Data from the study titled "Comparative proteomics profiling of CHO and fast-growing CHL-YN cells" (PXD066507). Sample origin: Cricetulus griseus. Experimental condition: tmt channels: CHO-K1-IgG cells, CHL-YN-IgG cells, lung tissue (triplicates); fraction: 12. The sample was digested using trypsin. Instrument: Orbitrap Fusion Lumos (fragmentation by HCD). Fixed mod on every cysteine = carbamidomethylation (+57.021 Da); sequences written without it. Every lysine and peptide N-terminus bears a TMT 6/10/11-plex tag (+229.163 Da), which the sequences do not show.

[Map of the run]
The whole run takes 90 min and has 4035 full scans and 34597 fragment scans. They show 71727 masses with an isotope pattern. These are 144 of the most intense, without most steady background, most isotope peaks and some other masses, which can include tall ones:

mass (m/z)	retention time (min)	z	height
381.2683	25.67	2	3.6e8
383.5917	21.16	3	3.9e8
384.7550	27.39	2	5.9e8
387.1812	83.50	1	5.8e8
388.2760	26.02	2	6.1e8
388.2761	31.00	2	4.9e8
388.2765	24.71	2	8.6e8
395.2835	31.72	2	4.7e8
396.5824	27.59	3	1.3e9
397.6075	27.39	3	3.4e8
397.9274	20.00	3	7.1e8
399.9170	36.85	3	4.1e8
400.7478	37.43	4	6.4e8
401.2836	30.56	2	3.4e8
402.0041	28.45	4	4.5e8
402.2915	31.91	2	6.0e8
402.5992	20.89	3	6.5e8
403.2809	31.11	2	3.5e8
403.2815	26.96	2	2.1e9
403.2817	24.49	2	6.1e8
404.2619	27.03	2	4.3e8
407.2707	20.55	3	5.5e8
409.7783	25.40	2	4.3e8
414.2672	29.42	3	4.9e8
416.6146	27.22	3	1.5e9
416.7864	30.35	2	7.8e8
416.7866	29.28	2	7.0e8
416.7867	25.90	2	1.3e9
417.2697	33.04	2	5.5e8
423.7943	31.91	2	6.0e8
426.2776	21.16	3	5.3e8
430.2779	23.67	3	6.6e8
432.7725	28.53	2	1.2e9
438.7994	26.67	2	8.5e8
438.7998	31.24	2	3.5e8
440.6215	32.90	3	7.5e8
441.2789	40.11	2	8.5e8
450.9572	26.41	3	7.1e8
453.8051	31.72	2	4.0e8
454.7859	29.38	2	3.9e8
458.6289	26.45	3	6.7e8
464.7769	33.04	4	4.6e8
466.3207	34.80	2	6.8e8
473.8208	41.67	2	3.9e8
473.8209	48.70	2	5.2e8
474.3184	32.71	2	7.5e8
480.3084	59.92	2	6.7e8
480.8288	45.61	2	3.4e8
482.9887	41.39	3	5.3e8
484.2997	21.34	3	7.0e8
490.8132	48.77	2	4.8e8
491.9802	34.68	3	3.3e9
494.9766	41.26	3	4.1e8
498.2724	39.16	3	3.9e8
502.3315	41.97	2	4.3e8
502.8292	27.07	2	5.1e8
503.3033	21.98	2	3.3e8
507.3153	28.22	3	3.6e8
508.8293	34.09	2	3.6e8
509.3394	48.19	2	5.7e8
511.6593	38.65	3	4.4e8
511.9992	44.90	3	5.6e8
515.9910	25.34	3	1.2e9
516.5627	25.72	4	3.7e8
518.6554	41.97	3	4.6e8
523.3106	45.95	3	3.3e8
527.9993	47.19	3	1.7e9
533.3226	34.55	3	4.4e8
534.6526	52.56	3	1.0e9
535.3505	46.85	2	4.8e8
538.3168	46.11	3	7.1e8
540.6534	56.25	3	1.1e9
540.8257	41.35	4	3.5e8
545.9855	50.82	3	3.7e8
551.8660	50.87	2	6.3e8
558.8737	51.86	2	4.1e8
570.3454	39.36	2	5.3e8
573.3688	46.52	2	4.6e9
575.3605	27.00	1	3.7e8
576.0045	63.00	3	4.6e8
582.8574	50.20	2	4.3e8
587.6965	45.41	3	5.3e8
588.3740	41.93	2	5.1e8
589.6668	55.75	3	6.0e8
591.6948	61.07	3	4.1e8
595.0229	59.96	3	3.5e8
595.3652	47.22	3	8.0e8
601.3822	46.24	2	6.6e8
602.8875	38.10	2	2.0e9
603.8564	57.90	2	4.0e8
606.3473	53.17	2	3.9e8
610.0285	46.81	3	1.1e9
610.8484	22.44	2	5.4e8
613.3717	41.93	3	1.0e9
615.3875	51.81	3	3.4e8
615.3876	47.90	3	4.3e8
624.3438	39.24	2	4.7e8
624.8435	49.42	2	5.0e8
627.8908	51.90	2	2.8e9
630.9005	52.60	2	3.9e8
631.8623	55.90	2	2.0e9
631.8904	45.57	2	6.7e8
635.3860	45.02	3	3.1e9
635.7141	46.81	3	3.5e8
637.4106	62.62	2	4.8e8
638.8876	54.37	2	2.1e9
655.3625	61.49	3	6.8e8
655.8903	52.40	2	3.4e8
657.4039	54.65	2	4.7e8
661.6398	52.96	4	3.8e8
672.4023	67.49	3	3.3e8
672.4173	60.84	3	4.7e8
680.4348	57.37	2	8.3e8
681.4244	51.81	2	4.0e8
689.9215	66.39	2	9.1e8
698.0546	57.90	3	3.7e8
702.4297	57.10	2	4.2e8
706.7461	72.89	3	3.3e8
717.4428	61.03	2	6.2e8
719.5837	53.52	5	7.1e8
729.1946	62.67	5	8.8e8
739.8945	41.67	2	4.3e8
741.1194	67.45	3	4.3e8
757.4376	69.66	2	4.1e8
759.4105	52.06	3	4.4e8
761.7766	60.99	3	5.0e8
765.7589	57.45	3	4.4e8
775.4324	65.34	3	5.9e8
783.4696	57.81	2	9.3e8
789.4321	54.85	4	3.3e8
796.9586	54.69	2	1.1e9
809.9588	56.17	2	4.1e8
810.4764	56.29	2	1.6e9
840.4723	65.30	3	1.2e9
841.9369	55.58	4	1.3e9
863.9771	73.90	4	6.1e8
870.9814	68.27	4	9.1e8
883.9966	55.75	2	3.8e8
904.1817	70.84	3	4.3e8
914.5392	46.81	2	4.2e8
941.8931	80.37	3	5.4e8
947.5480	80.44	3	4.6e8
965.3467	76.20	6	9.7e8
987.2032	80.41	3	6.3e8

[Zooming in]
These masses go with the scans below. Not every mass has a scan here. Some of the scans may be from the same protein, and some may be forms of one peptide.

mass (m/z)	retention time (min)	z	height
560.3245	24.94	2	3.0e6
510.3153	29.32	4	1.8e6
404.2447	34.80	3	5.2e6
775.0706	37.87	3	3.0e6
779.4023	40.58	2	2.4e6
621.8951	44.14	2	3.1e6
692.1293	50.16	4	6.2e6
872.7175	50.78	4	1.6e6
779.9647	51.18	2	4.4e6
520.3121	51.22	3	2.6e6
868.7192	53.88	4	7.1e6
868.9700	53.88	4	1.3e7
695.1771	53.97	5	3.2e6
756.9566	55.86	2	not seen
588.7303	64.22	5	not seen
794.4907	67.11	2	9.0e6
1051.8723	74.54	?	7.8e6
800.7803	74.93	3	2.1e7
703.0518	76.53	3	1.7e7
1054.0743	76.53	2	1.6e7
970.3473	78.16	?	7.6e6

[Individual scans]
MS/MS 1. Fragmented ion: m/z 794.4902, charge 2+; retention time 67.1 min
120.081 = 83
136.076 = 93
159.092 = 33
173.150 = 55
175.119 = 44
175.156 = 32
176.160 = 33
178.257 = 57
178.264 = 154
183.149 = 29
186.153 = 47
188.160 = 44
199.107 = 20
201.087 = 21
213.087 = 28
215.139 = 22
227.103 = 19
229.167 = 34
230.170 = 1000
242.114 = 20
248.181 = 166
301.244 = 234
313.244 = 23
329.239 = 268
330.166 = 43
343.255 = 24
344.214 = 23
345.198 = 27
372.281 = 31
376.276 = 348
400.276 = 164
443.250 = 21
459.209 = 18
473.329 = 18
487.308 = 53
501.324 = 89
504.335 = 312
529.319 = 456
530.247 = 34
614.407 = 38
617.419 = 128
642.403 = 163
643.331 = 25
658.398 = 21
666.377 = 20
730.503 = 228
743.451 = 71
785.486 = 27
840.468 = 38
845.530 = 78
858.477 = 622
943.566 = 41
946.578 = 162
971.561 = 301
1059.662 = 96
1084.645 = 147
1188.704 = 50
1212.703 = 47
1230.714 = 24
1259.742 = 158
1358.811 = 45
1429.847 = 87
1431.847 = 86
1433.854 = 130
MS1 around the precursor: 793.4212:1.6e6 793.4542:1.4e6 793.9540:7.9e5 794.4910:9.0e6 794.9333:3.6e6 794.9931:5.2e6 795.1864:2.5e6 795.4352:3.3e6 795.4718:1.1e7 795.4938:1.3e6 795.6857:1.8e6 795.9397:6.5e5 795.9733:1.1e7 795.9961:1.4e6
Best hit: VAEITDLIQK
Chance of being right: 99%
Fragment ions: y1 at 376.276; y2 at 504.335; y3 at 617.419; y4 at 730.503; y5 at 845.530; y6 at 946.578; y7 at 1059.662; y8 at 1188.704; y9 at 1259.742; b1 at 329.239; b2 at 400.276; b3 at 529.319; b4 at 642.403; b5 at 743.451; b6 at 858.477; b7 at 971.561; b8 at 1084.645; b9 at 1212.703; y2-NH3 at 487.308; b6-H2O at 840.468; a1 at 301.244; a2 at 372.281; a3 at 501.324; a4 at 614.407; a7 at 943.566; p-H2O(2+) at 785.486; int(AE) at 201.087; int(IT) at 215.139; int(ITD) at 330.166; int(ITDL) at 443.250; int(EITD) at 459.209; tag ion at 230.170

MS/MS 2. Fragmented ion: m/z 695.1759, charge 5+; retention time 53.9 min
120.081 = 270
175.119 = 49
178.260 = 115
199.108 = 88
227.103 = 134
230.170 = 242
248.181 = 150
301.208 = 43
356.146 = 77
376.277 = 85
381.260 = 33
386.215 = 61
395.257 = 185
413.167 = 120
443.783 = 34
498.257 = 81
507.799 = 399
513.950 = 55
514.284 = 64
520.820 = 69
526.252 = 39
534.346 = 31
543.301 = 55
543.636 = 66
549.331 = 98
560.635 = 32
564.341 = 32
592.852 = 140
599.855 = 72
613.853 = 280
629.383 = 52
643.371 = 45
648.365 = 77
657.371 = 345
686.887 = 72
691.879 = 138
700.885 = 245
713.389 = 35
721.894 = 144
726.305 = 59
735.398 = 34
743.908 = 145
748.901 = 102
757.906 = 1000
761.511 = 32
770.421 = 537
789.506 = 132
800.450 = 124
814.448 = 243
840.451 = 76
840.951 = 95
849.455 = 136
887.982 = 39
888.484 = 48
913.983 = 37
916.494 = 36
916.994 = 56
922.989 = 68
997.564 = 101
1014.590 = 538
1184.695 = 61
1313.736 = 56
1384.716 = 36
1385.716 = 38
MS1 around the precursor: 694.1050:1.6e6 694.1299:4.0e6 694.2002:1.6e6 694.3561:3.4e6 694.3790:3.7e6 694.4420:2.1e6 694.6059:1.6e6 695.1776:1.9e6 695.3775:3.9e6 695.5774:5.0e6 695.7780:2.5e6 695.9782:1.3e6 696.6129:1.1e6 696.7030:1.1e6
Best hit: AMKPPGGESSNLFGTPEEGIPSSKPNR
Chance of being right: 99%
Fragment ions: y1 at 175.119; y3 at 386.215; y7 at 1014.590; y7(2+) at 507.799; y8(2+) at 564.341; y9 at 1184.695; y9(2+) at 592.852; y11(2+) at 721.894; y12(2+) at 770.421; y12(3+) at 513.950; y14(2+) at 849.455; y15(2+) at 922.989; b1 at 301.208; b3 at 789.506; b3(2+) at 395.257; b4(2+) at 443.783; b6(2+) at 520.820; b7(2+) at 549.331; b8(2+) at 613.853; b9 at 1313.736; b9(2+) at 657.371; b10(2+) at 700.885; b11(2+) at 757.906; b12(2+) at 814.448; b13(2+) at 887.982; b14(2+) at 916.494; y7-NH3 at 997.564; y14-H2O(2+) at 840.451; y15-H2O(2+) at 913.983; b9-H2O(2+) at 648.365; b10-H2O(2+) at 691.879; b11-H2O(2+) at 748.901; a3 at 761.511; int(TP) at 199.108; int(PE) at 227.103; int(PEE) at 356.146; int(PEEG) at 413.167; int(PEEGI) at 526.252; int(PSSK) at 629.383; imm F at 120.081; tag ion at 230.170; y12(3+) isotope at 514.284; y14-H2O(2+) isotope at 840.951; b13(2+) isotope at 888.484; b14(2+) isotope at 916.994

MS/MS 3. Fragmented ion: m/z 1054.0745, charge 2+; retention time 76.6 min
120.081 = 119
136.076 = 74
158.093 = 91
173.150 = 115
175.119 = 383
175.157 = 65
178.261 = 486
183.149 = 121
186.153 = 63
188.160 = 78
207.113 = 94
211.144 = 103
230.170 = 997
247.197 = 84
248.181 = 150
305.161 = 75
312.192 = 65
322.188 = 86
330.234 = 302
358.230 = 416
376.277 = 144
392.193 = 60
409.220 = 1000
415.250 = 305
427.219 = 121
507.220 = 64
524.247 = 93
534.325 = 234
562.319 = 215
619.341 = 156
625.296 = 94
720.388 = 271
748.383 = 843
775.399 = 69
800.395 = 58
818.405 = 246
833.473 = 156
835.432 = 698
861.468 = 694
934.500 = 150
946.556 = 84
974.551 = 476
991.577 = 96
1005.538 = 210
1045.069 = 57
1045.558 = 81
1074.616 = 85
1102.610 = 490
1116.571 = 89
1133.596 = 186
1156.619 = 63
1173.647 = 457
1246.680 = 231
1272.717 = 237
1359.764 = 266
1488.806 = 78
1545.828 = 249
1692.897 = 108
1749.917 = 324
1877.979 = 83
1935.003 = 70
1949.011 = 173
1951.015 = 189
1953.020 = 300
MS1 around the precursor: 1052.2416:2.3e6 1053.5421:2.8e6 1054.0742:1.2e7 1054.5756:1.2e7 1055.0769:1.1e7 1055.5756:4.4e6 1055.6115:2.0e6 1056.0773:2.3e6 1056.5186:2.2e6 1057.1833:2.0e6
Best hit: QGFGELLQAVPLTDSFR
Chance of being right: 99%
Fragment ions: y1 at 175.119; y2 at 322.188; y3 at 409.220; y4 at 524.247; y5 at 625.296; y7 at 835.432; y8 at 934.500; y9 at 1005.538; y10 at 1133.596; y11 at 1246.680; y12 at 1359.764; y13 at 1488.806; y14 at 1545.828; y15 at 1692.897; y16 at 1749.917; b1 at 358.230; b2 at 415.250; b3 at 562.319; b4 at 619.341; b5 at 748.383; b6 at 861.468; b7 at 974.551; b8 at 1102.610; b9 at 1173.647; b10 at 1272.717; y1-NH3 at 158.093; y2-NH3 at 305.161; y3-NH3 at 392.193; y4-NH3 at 507.220; y7-NH3 at 818.405; y10-NH3 at 1116.571; b9-NH3 at 1156.619; a1 at 330.234; a3 at 534.325; a5 at 720.388; a6 at 833.473; a7 at 946.556; a8 at 1074.616; p-H2O(2+) at 1045.069; p-NH3(2+) at 1045.558; int(PL-CO) at 183.149; int(PL) at 211.144; int(PLT) at 312.192; int(PLTD) at 427.219; imm F at 120.081; tag ion at 230.170

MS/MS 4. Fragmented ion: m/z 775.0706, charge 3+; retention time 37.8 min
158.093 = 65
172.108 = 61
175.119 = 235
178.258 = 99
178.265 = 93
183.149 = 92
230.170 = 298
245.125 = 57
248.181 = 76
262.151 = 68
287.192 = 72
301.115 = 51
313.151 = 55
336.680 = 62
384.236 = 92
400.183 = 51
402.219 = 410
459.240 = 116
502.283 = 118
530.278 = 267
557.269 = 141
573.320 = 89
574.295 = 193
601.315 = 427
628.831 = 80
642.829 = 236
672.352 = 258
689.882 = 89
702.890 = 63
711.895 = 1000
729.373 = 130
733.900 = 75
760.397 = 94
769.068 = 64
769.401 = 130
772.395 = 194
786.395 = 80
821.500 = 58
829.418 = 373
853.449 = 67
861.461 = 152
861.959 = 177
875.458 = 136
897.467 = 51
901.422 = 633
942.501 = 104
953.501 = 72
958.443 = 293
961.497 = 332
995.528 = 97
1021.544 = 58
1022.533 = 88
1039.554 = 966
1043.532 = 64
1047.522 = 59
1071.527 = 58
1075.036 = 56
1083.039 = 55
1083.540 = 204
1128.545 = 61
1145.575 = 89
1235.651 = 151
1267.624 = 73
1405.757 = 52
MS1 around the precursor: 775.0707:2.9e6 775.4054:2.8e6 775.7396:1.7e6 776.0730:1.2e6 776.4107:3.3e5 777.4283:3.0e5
Best hit: GDGAAAGGDGLGRPLGPTPSQSR
Chance of being right: 99%
Fragment ions: y1 at 175.119; y2 at 262.151; y5 at 574.295; y7 at 772.395; y8 at 829.418; y9 at 942.501; y10 at 1039.554; y14(2+) at 711.895; y15(2+) at 769.401; y19(2+) at 897.467; y21(2+) at 961.497; b1 at 287.192; b2 at 402.219; b3 at 459.240; b4 at 530.278; b5 at 601.315; b6 at 672.352; b7 at 729.373; b8 at 786.395; b9 at 901.422; b10 at 958.443; b11 at 1071.527; b12 at 1128.545; b13(2+) at 642.829; b18(2+) at 875.458; y1-NH3 at 158.093; y2-NH3 at 245.125; y5-NH3 at 557.269; y10-H2O at 1021.544; y10-NH3 at 1022.533; y12-NH3 at 1235.651; y14-NH3 at 1405.757; y14-H2O(2+) at 702.890; y15-H2O(2+) at 760.397; b13-NH3 at 1267.624; a4 at 502.283; a5 at 573.320; a11 at 1043.532; p-H2O(3+) at 769.068; int(AGGD) at 301.115; int(PSQ) at 313.151; int(GLGR) at 384.236; int(PSQS) at 400.183; tag ion at 230.170

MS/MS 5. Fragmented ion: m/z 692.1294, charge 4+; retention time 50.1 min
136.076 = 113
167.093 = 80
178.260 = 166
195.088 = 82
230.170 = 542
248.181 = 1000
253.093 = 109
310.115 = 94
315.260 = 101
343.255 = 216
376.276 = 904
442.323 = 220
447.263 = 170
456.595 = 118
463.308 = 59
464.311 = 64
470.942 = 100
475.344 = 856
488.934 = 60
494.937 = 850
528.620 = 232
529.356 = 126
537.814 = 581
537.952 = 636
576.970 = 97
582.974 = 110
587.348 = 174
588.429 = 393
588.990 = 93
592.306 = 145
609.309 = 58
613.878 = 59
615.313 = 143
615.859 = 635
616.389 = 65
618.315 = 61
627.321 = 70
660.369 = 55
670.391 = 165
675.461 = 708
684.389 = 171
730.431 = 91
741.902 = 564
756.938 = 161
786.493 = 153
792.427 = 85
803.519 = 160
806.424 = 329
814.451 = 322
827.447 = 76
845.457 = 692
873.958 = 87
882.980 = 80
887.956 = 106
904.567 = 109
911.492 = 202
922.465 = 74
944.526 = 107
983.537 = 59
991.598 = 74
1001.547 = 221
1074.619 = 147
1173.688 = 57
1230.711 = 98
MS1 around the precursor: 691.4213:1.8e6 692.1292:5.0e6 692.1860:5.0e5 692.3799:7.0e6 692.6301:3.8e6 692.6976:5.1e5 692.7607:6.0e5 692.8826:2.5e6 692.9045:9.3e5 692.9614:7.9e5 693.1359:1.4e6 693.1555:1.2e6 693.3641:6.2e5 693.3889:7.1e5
Best hit: none found

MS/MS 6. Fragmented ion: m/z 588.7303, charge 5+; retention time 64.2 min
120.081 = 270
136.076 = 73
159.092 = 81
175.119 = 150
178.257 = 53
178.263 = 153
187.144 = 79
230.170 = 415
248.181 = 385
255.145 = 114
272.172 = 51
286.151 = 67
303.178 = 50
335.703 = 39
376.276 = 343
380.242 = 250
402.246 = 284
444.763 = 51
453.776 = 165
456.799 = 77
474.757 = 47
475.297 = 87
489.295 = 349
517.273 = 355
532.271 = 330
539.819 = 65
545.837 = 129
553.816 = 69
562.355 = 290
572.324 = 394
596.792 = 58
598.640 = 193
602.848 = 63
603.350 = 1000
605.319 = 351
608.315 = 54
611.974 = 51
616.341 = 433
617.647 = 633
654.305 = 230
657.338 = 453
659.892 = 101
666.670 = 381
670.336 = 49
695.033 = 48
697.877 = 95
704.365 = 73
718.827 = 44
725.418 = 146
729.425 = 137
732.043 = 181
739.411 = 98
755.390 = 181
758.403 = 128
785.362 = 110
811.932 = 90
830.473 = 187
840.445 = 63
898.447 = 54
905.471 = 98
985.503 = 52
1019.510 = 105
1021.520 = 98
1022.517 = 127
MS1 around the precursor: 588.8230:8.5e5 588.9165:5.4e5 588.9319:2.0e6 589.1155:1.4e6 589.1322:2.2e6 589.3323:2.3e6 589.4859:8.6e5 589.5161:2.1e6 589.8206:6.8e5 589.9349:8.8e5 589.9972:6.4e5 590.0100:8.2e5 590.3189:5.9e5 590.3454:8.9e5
Best hit: not identified

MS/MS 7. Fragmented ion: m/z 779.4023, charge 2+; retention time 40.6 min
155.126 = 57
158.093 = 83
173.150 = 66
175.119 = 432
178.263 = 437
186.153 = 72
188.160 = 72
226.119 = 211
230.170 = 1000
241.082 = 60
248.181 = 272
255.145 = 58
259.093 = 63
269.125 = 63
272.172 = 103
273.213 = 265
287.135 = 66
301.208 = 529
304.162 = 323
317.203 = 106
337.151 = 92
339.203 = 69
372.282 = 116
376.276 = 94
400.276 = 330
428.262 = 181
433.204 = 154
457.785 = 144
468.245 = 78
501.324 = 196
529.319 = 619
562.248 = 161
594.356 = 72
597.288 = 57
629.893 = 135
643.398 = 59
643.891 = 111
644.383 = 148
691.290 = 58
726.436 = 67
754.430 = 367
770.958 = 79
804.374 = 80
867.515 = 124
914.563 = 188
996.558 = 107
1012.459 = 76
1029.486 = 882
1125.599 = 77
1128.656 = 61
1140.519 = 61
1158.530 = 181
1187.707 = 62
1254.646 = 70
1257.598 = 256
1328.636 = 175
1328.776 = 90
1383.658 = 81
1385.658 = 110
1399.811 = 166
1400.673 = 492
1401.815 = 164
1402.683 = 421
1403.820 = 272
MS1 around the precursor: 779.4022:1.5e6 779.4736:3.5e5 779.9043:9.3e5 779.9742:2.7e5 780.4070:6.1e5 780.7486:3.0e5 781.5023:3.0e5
Best hit: AVEPQLEEEER
Chance of being right: 99%
Fragment ions: y1 at 175.119; y2 at 304.162; y3 at 433.204; y4 at 562.248; y5 at 691.290; y6 at 804.374; y8 at 1029.486; y9 at 1158.530; y10 at 1257.598; b1 at 301.208; b2 at 400.276; b3 at 529.319; b5 at 754.430; b6 at 867.515; b7 at 996.558; b8 at 1125.599; b9 at 1254.646; y1-NH3 at 158.093; y2-NH3 at 287.135; y8-NH3 at 1012.459; y9-H2O at 1140.519; a1 at 273.213; a2 at 372.282; a3 at 501.324; a5 at 726.436; int(PQ) at 226.119; int(EE-H2O) at 241.082; int(EE) at 259.093; int(PQL) at 339.203; int(EPQL) at 468.245; int(PQLEE) at 597.288; tag ion at 230.170

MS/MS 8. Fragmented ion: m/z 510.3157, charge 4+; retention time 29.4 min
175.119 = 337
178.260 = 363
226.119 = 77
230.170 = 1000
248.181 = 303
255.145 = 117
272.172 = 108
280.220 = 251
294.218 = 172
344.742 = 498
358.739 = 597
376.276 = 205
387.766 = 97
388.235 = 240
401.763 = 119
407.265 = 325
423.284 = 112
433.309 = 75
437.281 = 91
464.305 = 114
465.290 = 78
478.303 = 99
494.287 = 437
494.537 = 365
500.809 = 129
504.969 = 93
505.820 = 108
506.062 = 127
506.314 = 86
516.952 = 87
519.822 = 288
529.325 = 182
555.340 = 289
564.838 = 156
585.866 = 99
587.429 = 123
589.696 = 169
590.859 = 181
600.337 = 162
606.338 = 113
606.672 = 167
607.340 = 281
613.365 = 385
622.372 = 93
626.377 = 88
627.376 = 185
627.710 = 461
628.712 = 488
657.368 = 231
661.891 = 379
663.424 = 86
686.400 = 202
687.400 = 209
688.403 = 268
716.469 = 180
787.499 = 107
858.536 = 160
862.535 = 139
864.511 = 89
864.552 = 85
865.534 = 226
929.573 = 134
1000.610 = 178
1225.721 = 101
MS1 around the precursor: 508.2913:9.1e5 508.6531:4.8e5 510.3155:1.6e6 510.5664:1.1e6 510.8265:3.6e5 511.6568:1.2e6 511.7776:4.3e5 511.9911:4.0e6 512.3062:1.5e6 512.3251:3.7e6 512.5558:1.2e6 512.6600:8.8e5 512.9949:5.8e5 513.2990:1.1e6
Best hit: KEPPQAAAASKPR
Chance of being right: 99%
Fragment ions: y1 at 175.119; y2 at 272.172; y5 at 787.499; y6 at 858.536; y7 at 929.573; y7(2+) at 465.290; y8 at 1000.610; y8(2+) at 500.809; y9(2+) at 564.838; y10 at 1225.721; y10(2+) at 613.365; b1 at 587.429; b1(2+) at 294.218; b2 at 716.469; b2(2+) at 358.739; b3(2+) at 407.265; b5(2+) at 519.822; b6(2+) at 555.340; b7(2+) at 590.859; b8(2+) at 626.377; b9(2+) at 661.891; b11(3+) at 589.696; y2-NH3 at 255.145; p-NH3(4+) at 506.062; tag ion at 230.170; p-NH3(4+) isotope at 506.314

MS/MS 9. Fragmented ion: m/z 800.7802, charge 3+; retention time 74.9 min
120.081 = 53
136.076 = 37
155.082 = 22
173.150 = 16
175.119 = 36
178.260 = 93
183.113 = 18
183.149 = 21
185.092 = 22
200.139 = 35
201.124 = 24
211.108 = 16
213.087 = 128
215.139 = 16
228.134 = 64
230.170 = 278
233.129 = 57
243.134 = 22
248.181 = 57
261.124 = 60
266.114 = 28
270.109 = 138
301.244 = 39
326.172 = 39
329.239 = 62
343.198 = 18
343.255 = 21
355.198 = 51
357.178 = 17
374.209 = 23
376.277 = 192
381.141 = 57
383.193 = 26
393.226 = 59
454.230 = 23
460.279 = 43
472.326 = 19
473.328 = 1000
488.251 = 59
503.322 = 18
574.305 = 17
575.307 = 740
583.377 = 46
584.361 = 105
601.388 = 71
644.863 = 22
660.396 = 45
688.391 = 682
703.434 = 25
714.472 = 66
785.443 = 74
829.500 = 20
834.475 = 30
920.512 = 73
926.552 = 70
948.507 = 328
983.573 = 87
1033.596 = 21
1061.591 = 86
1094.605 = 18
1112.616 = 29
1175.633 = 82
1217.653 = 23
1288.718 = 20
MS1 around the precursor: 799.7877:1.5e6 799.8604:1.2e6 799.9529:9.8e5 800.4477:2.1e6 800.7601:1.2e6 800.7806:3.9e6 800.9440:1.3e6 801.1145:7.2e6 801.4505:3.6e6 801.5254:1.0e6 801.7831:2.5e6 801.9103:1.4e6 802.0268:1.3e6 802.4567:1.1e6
Best hit: VMDIPYLNLEGPDLQPK
Chance of being right: 99%
Fragment ions: y1 at 376.277; y2 at 473.328; y3 at 601.388; y4 at 714.472; y5 at 829.500; y6 at 926.552; y7 at 983.573; y8 at 1112.616; b1 at 329.239; b2 at 460.279; b3 at 575.307; b4 at 688.391; b5 at 785.443; b6 at 948.507; b7 at 1061.591; b8 at 1175.633; b9 at 1288.718; y3-H2O at 583.377; y3-NH3 at 584.361; y8-H2O at 1094.605; a1 at 301.244; a4 at 660.396; a6 at 920.512; a7 at 1033.596; int(GP) at 155.082; int(PD-CO) at 185.092; int(LN-CO) at 200.139; int(PD) at 213.087; int(LE-CO) at 215.139; int(LN) at 228.134; int(PY-CO) at 233.129; int(LE) at 243.134; int(PY) at 261.124; int(GPD) at 270.109; int(DIP) at 326.172; int(NLE) at 357.178; int(IPY) at 374.209; int(GPDL) at 383.193; int(PDLQ) at 454.230; int(PYLN) at 488.251; imm Y at 136.076; tag ion at 230.170

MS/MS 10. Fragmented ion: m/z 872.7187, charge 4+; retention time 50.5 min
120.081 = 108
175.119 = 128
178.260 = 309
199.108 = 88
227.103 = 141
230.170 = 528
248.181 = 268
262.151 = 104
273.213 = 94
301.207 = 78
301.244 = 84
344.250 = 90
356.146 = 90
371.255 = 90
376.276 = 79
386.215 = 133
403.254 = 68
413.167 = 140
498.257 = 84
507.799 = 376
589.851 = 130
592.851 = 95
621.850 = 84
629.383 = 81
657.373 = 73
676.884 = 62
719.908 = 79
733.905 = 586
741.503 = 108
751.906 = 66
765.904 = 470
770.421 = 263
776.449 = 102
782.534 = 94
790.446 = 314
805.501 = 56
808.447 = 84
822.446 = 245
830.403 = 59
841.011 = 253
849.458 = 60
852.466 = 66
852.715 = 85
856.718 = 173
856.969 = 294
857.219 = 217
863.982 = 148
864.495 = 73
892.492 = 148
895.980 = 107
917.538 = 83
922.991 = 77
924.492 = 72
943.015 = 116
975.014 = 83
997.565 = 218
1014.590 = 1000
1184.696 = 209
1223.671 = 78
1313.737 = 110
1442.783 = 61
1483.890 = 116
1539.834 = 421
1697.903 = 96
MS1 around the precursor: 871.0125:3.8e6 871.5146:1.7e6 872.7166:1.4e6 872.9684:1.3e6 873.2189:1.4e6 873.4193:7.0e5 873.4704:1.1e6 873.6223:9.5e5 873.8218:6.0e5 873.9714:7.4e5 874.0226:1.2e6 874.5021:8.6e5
Compared with scan 2, the neutral mass is about 16.00 Da heavier. The peaks in common include that scan's y3, y7, y7(2+), y9, y9(2+), y12(2+), y14(2+) and y15(2+). Moved by the same mass, divided by the ion's charge: scan 2's b3 to 805.501, b3(2+) to 403.254, b8(2+) to 621.850, b11(2+) to 765.904, b12(2+) to 822.446.
Best hit: AM(ox)KPPGGESSNLFGTPEEGIPSSKPNR
Chance of being right: 99%
Fragment ions: y1 at 175.119; y3 at 386.215; y6 at 917.538; y7 at 1014.590; y7(2+) at 507.799; y9 at 1184.696; y9(2+) at 592.851; y10 at 1313.737; y10(2+) at 657.373; y11 at 1442.783; y12 at 1539.834; y12(2+) at 770.421; y14 at 1697.903; y14(2+) at 849.458; y15(2+) at 922.991; b1 at 301.207; b3 at 805.501; b3(2+) at 403.254; b8(2+) at 621.850; b11(2+) at 765.904; b12(2+) at 822.446; b13(2+) at 895.980; b14(2+) at 924.492; b15(2+) at 975.014; y7-NH3 at 997.565; b3-CH4SO at 741.503; a1 at 273.213; p-CH4SO(4+) at 856.718; int(TP) at 199.108; int(PE) at 227.103; int(PEE) at 356.146; int(PEEG) at 413.167; int(PSSK) at 629.383; imm F at 120.081; tag ion at 230.170; p-CH4SO(4+) isotope at 856.969; p-CH4SO(4+) 2nd isotope at 857.219

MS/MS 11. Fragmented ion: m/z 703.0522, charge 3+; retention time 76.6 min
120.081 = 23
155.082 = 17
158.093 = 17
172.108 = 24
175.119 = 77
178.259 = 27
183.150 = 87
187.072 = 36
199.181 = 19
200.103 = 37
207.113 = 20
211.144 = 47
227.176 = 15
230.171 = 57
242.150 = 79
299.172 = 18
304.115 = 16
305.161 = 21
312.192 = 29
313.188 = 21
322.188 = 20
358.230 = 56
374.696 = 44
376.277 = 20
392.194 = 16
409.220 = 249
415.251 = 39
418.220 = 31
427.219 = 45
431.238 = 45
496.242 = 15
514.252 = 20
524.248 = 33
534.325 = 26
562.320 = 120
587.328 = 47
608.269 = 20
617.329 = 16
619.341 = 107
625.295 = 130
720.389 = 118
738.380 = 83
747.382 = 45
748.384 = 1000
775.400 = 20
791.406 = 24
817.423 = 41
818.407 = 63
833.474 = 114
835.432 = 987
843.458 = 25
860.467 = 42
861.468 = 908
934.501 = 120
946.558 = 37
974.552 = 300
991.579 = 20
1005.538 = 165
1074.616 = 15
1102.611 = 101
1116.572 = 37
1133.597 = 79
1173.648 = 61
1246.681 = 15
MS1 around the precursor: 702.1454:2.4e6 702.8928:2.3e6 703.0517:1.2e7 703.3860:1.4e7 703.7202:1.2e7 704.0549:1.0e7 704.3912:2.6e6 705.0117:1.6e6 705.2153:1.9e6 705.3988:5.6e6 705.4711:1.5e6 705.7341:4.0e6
Same neutral mass as scan 3, at another charge and at about the same time. Recurring here: scan 3's y3, y4, y5, y7, y8, y9, y10 and y11.
Best hit: QGFGELLQAVPLTDSFR
Chance of being right: 99%
Fragment ions: y1 at 175.119; y2 at 322.188; y3 at 409.220; y4 at 524.248; y5 at 625.295; y6 at 738.380; y7 at 835.432; y7(2+) at 418.220; y8 at 934.501; y9 at 1005.538; y10 at 1133.597; y11 at 1246.681; b1 at 358.230; b2 at 415.251; b3 at 562.320; b4 at 619.341; b5 at 748.384; b6 at 861.468; b7 at 974.552; b8 at 1102.611; b9 at 1173.648; y1-NH3 at 158.093; y2-NH3 at 305.161; y3-NH3 at 392.194; y5-NH3 at 608.269; y7-H2O at 817.423; y7-NH3 at 818.407; y10-NH3 at 1116.572; b6-H2O at 843.458; a3 at 534.325; a5 at 720.389; a6 at 833.474; a7 at 946.558; a8 at 1074.616; int(QA-CO) at 172.108; int(PL-CO) at 183.150; int(GE) at 187.072; int(LL-CO) at 199.181; int(QA) at 200.103; int(PL) at 211.144; int(LL) at 227.176; int(LQ) at 242.150; int(QAV) at 299.172; int(TDS) at 304.115; int(PLT) at 312.192; int(LQA) at 313.188; int(PLTD) at 427.219; int(PLTDS) at 514.252; imm F at 120.081; tag ion at 230.171

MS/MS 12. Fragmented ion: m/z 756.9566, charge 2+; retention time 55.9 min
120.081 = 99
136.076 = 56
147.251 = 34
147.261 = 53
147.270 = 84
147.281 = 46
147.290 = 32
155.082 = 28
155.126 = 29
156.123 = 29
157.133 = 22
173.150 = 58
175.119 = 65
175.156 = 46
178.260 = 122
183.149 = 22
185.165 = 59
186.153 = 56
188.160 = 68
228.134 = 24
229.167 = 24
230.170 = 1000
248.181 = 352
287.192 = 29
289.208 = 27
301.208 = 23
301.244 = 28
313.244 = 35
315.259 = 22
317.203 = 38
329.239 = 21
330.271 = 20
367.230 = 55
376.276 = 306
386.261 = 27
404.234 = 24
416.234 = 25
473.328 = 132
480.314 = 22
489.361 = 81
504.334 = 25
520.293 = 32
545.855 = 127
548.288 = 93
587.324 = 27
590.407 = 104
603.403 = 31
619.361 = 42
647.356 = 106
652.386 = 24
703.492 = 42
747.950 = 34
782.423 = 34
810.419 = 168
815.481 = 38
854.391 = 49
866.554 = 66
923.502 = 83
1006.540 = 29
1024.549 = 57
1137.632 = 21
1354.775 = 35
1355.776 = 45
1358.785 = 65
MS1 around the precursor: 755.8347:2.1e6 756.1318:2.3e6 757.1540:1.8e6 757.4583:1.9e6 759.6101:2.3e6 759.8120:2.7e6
Best hit: SSGSVYITLK
Chance of being right: 99%
Fragment ions: y1 at 376.276; y2 at 489.361; y3 at 590.407; y4 at 703.492; y5 at 866.554; b1 at 317.203; b2 at 404.234; b4 at 548.288; b5 at 647.356; b6 at 810.419; b7 at 923.502; b8 at 1024.549; b9 at 1137.632; b8-H2O at 1006.540; a1 at 289.208; a4 at 520.293; a5 at 619.361; a6 at 782.423; p-H2O(2+) at 747.950; imm Y at 136.076; tag ion at 230.170

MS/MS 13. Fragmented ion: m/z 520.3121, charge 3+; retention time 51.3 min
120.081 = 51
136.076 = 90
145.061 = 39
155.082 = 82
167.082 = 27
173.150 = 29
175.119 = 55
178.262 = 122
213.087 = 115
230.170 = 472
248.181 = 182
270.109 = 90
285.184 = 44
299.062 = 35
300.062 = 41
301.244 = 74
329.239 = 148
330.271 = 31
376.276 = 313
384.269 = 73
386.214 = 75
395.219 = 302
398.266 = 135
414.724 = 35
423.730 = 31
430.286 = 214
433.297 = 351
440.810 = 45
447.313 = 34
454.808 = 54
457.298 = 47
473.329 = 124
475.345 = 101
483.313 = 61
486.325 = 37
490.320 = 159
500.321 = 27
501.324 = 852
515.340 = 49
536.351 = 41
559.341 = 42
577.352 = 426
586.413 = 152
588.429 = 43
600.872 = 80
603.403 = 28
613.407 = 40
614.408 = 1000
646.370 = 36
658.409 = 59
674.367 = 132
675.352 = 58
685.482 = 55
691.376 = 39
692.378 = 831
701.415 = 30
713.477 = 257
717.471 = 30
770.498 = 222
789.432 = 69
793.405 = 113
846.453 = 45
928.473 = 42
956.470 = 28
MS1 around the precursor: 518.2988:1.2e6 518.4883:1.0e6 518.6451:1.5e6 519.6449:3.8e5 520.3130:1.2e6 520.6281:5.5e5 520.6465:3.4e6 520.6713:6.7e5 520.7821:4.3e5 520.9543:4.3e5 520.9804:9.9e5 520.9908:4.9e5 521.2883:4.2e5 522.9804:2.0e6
Best hit: VTALVGPN(deam)GSGK
Chance of being right: 99%
Fragment ions: y1 at 376.276; y2 at 433.297; y4 at 577.352; y5 at 692.378; y6 at 789.432; y6(2+) at 395.219; y7 at 846.453; y7(2+) at 423.730; b1 at 329.239; b2 at 430.286; b3 at 501.324; b4 at 614.408; b5 at 713.477; b6 at 770.498; y4-H2O at 559.341; y5-H2O at 674.367; y5-NH3 at 675.352; y6-H2O(2+) at 386.214; y7-H2O(2+) at 414.724; b3-H2O at 483.313; a1 at 301.244; a3 at 473.329; a4 at 586.413; a5 at 685.482; int(GS) at 145.061; int(GP) at 155.082; int(PN(deam)) at 213.087; int(GPN(deam)) at 270.109; tag ion at 230.170

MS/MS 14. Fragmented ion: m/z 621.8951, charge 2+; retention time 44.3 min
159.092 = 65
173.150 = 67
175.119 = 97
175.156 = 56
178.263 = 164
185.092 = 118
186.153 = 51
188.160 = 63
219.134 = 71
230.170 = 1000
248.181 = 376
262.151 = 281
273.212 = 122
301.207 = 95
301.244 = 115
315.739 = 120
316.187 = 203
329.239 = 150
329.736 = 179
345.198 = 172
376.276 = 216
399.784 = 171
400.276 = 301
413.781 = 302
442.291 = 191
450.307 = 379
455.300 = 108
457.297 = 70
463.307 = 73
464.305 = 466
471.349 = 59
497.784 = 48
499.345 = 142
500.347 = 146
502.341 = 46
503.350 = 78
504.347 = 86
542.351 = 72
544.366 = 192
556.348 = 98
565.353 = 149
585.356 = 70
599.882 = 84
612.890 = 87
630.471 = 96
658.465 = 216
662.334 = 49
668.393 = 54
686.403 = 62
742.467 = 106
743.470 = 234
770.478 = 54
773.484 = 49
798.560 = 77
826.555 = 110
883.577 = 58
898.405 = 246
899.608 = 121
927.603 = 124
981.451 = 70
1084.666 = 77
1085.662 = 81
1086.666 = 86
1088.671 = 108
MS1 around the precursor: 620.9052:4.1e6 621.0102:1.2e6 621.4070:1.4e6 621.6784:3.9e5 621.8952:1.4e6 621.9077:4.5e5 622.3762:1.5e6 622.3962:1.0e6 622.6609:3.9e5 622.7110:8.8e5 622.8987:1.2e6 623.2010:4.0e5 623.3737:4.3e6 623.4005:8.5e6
Best hit: AKPATPSL
Chance of being right: 98%
Fragment ions: y2 at 219.134; y3 at 316.187; b1 at 301.207; b2 at 658.465; b4 at 826.555; b4(2+) at 413.781; b5 at 927.603; b5(2+) at 464.305; b7(2+) at 556.348; b5-H2O(2+) at 455.300; a1 at 273.212; a2 at 630.471; a4 at 798.560; a5 at 899.608; p-H2O(2+) at 612.890; tag ion at 230.170

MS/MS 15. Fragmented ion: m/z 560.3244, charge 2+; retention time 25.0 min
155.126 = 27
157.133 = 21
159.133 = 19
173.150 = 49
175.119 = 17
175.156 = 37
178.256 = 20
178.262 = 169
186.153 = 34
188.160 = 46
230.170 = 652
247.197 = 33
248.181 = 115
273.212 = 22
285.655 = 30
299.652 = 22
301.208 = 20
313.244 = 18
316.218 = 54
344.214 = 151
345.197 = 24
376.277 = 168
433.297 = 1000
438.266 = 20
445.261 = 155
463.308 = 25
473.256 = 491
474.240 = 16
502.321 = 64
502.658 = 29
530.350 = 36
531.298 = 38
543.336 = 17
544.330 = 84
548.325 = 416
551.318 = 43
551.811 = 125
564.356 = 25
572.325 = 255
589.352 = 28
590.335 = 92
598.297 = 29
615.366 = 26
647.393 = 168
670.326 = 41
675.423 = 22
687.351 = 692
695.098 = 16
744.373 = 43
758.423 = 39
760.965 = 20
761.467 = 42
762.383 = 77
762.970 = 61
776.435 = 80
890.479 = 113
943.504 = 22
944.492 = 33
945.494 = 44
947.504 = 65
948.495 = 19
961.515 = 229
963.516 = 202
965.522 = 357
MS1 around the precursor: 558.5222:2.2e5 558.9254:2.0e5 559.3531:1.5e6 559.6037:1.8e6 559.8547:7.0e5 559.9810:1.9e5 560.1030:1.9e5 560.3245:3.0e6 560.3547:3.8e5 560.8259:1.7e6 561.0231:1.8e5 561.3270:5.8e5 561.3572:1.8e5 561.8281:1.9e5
Best hit: AAAEDGK
Chance of being right: 70%
Fragment ions: y1 at 376.277; y2 at 433.297; y3 at 548.325; b1 at 301.208; b4 at 572.325; b5 at 687.351; b6 at 744.373; y3-NH3 at 531.298; a1 at 273.212; a4 at 544.330; p-H2O(2+) at 551.318; p-NH3(2+) at 551.811; tag ion at 230.170

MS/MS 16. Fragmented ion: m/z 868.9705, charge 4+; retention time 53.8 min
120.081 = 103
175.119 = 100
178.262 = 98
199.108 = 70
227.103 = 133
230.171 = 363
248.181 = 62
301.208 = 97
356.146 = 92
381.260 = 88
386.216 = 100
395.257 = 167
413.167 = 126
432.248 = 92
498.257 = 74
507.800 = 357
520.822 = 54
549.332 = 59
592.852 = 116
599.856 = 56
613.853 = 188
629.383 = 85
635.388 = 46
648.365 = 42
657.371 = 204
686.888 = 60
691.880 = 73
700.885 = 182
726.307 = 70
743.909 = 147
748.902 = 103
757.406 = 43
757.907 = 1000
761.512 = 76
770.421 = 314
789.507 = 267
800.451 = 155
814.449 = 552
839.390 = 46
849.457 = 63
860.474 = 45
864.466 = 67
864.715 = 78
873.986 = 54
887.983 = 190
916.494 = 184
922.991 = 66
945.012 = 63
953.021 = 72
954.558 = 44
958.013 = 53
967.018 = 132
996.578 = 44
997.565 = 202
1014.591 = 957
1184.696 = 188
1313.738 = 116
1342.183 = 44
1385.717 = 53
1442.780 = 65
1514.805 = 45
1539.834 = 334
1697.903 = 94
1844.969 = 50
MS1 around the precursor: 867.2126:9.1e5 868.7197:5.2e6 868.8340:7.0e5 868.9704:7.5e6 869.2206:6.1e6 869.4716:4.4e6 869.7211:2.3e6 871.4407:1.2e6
Best hit: AMKPPGGESSNLFGTPEEGIPSSKPNR at M+1
Chance of being right: 99%
Fragment ions: y1 at 175.119; y3 at 386.216; y7 at 1014.591; y7(2+) at 507.800; y9 at 1184.696; y9(2+) at 592.852; y11 at 1442.780; y12 at 1539.834; y12(2+) at 770.421; y14 at 1697.903; y14(2+) at 849.457; y15 at 1844.969; y15(2+) at 922.991; y24(2+) at 1342.183; b1 at 301.208; b2 at 432.248; b3 at 789.507; b3(2+) at 395.257; b6(2+) at 520.822; b7(2+) at 549.332; b8(2+) at 613.853; b9 at 1313.738; b9(2+) at 657.371; b10(2+) at 700.885; b11 at 1514.805; b11(2+) at 757.907; b12(2+) at 814.449; b13(2+) at 887.983; b14(2+) at 916.494; b15(2+) at 967.018; y7-H2O at 996.578; y7-NH3 at 997.565; b9-H2O(2+) at 648.365; b10-H2O(2+) at 691.880; b11-H2O(2+) at 748.902; b15-H2O(2+) at 958.013; a3 at 761.512; p-NH3(4+) at 864.466; int(TP) at 199.108; int(PE) at 227.103; int(PEE) at 356.146; int(PEEG) at 413.167; int(PSSK) at 629.383; imm F at 120.081; tag ion at 230.171; p-NH3(4+) isotope at 864.715

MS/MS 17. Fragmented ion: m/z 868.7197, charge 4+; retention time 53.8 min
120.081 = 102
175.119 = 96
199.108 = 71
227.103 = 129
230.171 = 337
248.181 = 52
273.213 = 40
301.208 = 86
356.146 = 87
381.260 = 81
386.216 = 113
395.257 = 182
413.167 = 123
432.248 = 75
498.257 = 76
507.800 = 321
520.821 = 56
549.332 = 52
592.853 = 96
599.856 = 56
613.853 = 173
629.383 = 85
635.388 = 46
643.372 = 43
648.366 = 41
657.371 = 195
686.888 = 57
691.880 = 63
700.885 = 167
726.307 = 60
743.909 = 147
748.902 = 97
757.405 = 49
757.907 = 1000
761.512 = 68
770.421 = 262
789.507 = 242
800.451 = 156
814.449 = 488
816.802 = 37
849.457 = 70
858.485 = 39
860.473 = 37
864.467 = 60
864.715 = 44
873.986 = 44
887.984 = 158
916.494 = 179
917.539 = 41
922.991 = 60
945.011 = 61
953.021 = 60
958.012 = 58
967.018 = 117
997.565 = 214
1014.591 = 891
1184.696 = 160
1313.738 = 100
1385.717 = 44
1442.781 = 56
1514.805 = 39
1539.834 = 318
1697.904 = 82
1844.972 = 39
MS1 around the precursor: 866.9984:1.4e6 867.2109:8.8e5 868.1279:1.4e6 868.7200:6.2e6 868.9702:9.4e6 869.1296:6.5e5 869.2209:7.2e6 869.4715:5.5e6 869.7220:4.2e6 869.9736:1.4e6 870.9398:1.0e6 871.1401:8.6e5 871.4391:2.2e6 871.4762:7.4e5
The same neutral mass as scan 2, at another charge and at about the same time. The peaks in common include scan 2's y3, y7, y7(2+), y9, y9(2+), y12(2+), y14(2+) and y15(2+).
Best hit: AMKPPGGESSNLFGTPEEGIPSSKPNR
Chance of being right: 99%
Fragment ions: y1 at 175.119; y3 at 386.216; y6 at 917.539; y7 at 1014.591; y7(2+) at 507.800; y9 at 1184.696; y9(2+) at 592.853; y11 at 1442.781; y12 at 1539.834; y12(2+) at 770.421; y14 at 1697.904; y14(2+) at 849.457; y15 at 1844.972; y15(2+) at 922.991; b1 at 301.208; b2 at 432.248; b3 at 789.507; b3(2+) at 395.257; b6(2+) at 520.821; b7(2+) at 549.332; b8(2+) at 613.853; b9 at 1313.738; b9(2+) at 657.371; b10(2+) at 700.885; b11 at 1514.805; b11(2+) at 757.907; b12(2+) at 814.449; b13(2+) at 887.984; b14(2+) at 916.494; b15(2+) at 967.018; y7-NH3 at 997.565; b9-H2O(2+) at 648.366; b10-H2O(2+) at 691.880; b11-H2O(2+) at 748.902; b15-H2O(2+) at 958.012; a1 at 273.213; a3 at 761.512; p-NH3(4+) at 864.467; int(TP) at 199.108; int(PE) at 227.103; int(PEE) at 356.146; int(PEEG) at 413.167; int(PSSK) at 629.383; imm F at 120.081; tag ion at 230.171; p-NH3(4+) isotope at 864.715

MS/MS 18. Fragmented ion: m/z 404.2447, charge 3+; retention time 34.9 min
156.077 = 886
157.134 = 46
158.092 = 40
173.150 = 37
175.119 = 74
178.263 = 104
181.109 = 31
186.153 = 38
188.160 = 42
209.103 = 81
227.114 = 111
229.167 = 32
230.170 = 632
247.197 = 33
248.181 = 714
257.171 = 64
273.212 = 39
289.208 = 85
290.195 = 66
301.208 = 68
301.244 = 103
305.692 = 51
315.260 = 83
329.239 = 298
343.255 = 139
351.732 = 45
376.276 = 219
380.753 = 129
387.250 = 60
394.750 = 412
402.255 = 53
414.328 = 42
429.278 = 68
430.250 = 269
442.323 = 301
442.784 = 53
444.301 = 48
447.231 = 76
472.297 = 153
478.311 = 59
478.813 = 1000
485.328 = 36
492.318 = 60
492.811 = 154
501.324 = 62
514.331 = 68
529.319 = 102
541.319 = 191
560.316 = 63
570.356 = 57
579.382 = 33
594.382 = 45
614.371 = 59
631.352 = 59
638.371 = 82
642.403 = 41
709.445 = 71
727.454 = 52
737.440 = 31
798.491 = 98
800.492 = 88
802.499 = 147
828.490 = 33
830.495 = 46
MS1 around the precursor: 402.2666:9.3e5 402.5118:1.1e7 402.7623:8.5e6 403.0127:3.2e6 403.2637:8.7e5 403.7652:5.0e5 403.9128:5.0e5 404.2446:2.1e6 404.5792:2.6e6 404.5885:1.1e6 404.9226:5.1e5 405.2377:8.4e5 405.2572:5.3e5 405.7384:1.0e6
Best hit: VIHAIANSR at M+1
Chance of being right: 45%
Fragment ions: y1 at 175.119; y4 at 447.231; y5 at 560.316; y6 at 631.352; b1 at 329.239; b2 at 442.323; b3 at 579.382; b3(2+) at 290.195; y1-NH3 at 158.092; a1 at 301.244; a2 at 414.328; tag ion at 230.170

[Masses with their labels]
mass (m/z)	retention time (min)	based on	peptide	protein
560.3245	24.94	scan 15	AAAEDGK (uncertain)	APE, if the peptide is right
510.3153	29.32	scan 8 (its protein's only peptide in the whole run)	KEPPQAAAASKPR	Lrwd1 (rests on one peptide)
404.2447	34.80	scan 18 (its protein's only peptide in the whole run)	VIHAIANSR at M+1 (only a guess)	Parn, if the peptide is right (rests on one peptide)
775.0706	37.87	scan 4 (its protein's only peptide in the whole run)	GDGAAAGGDGLGRPLGPTPSQSR	Slc12a2 (rests on one peptide)
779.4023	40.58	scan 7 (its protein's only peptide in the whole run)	AVEPQLEEEER	Pltp (rests on one peptide)
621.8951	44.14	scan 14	AKPATPSL	Bicd2
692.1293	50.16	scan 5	not assigned	-
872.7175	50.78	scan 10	AM(ox)KPPGGESSNLFGTPEEGIPSSKPNR	Jpt2
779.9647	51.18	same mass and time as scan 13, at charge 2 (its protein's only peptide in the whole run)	VTALVGPN(deam)GSGK	Antigen peptide transporter 2 (A0A061IH93) (rests on one peptide)
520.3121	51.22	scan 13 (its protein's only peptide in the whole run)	VTALVGPN(deam)GSGK	Antigen peptide transporter 2 (A0A061IH93) (rests on one peptide)
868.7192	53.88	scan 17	AMKPPGGESSNLFGTPEEGIPSSKPNR	Jpt2
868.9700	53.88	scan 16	AMKPPGGESSNLFGTPEEGIPSSKPNR at M+1	Jpt2
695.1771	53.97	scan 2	AMKPPGGESSNLFGTPEEGIPSSKPNR	Jpt2
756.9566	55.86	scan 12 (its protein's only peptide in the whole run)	SSGSVYITLK	Signal recognition particle 14 kDa protein (G3HHU4) (rests on one peptide)
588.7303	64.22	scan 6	not assigned	-
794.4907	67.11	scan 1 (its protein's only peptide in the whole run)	VAEITDLIQK	Exosc9 (rests on one peptide)
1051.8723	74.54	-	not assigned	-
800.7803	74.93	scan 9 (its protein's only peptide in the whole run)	VMDIPYLNLEGPDLQPK	Parn (rests on one peptide)
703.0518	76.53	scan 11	QGFGELLQAVPLTDSFR	APE
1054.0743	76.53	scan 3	QGFGELLQAVPLTDSFR	APE
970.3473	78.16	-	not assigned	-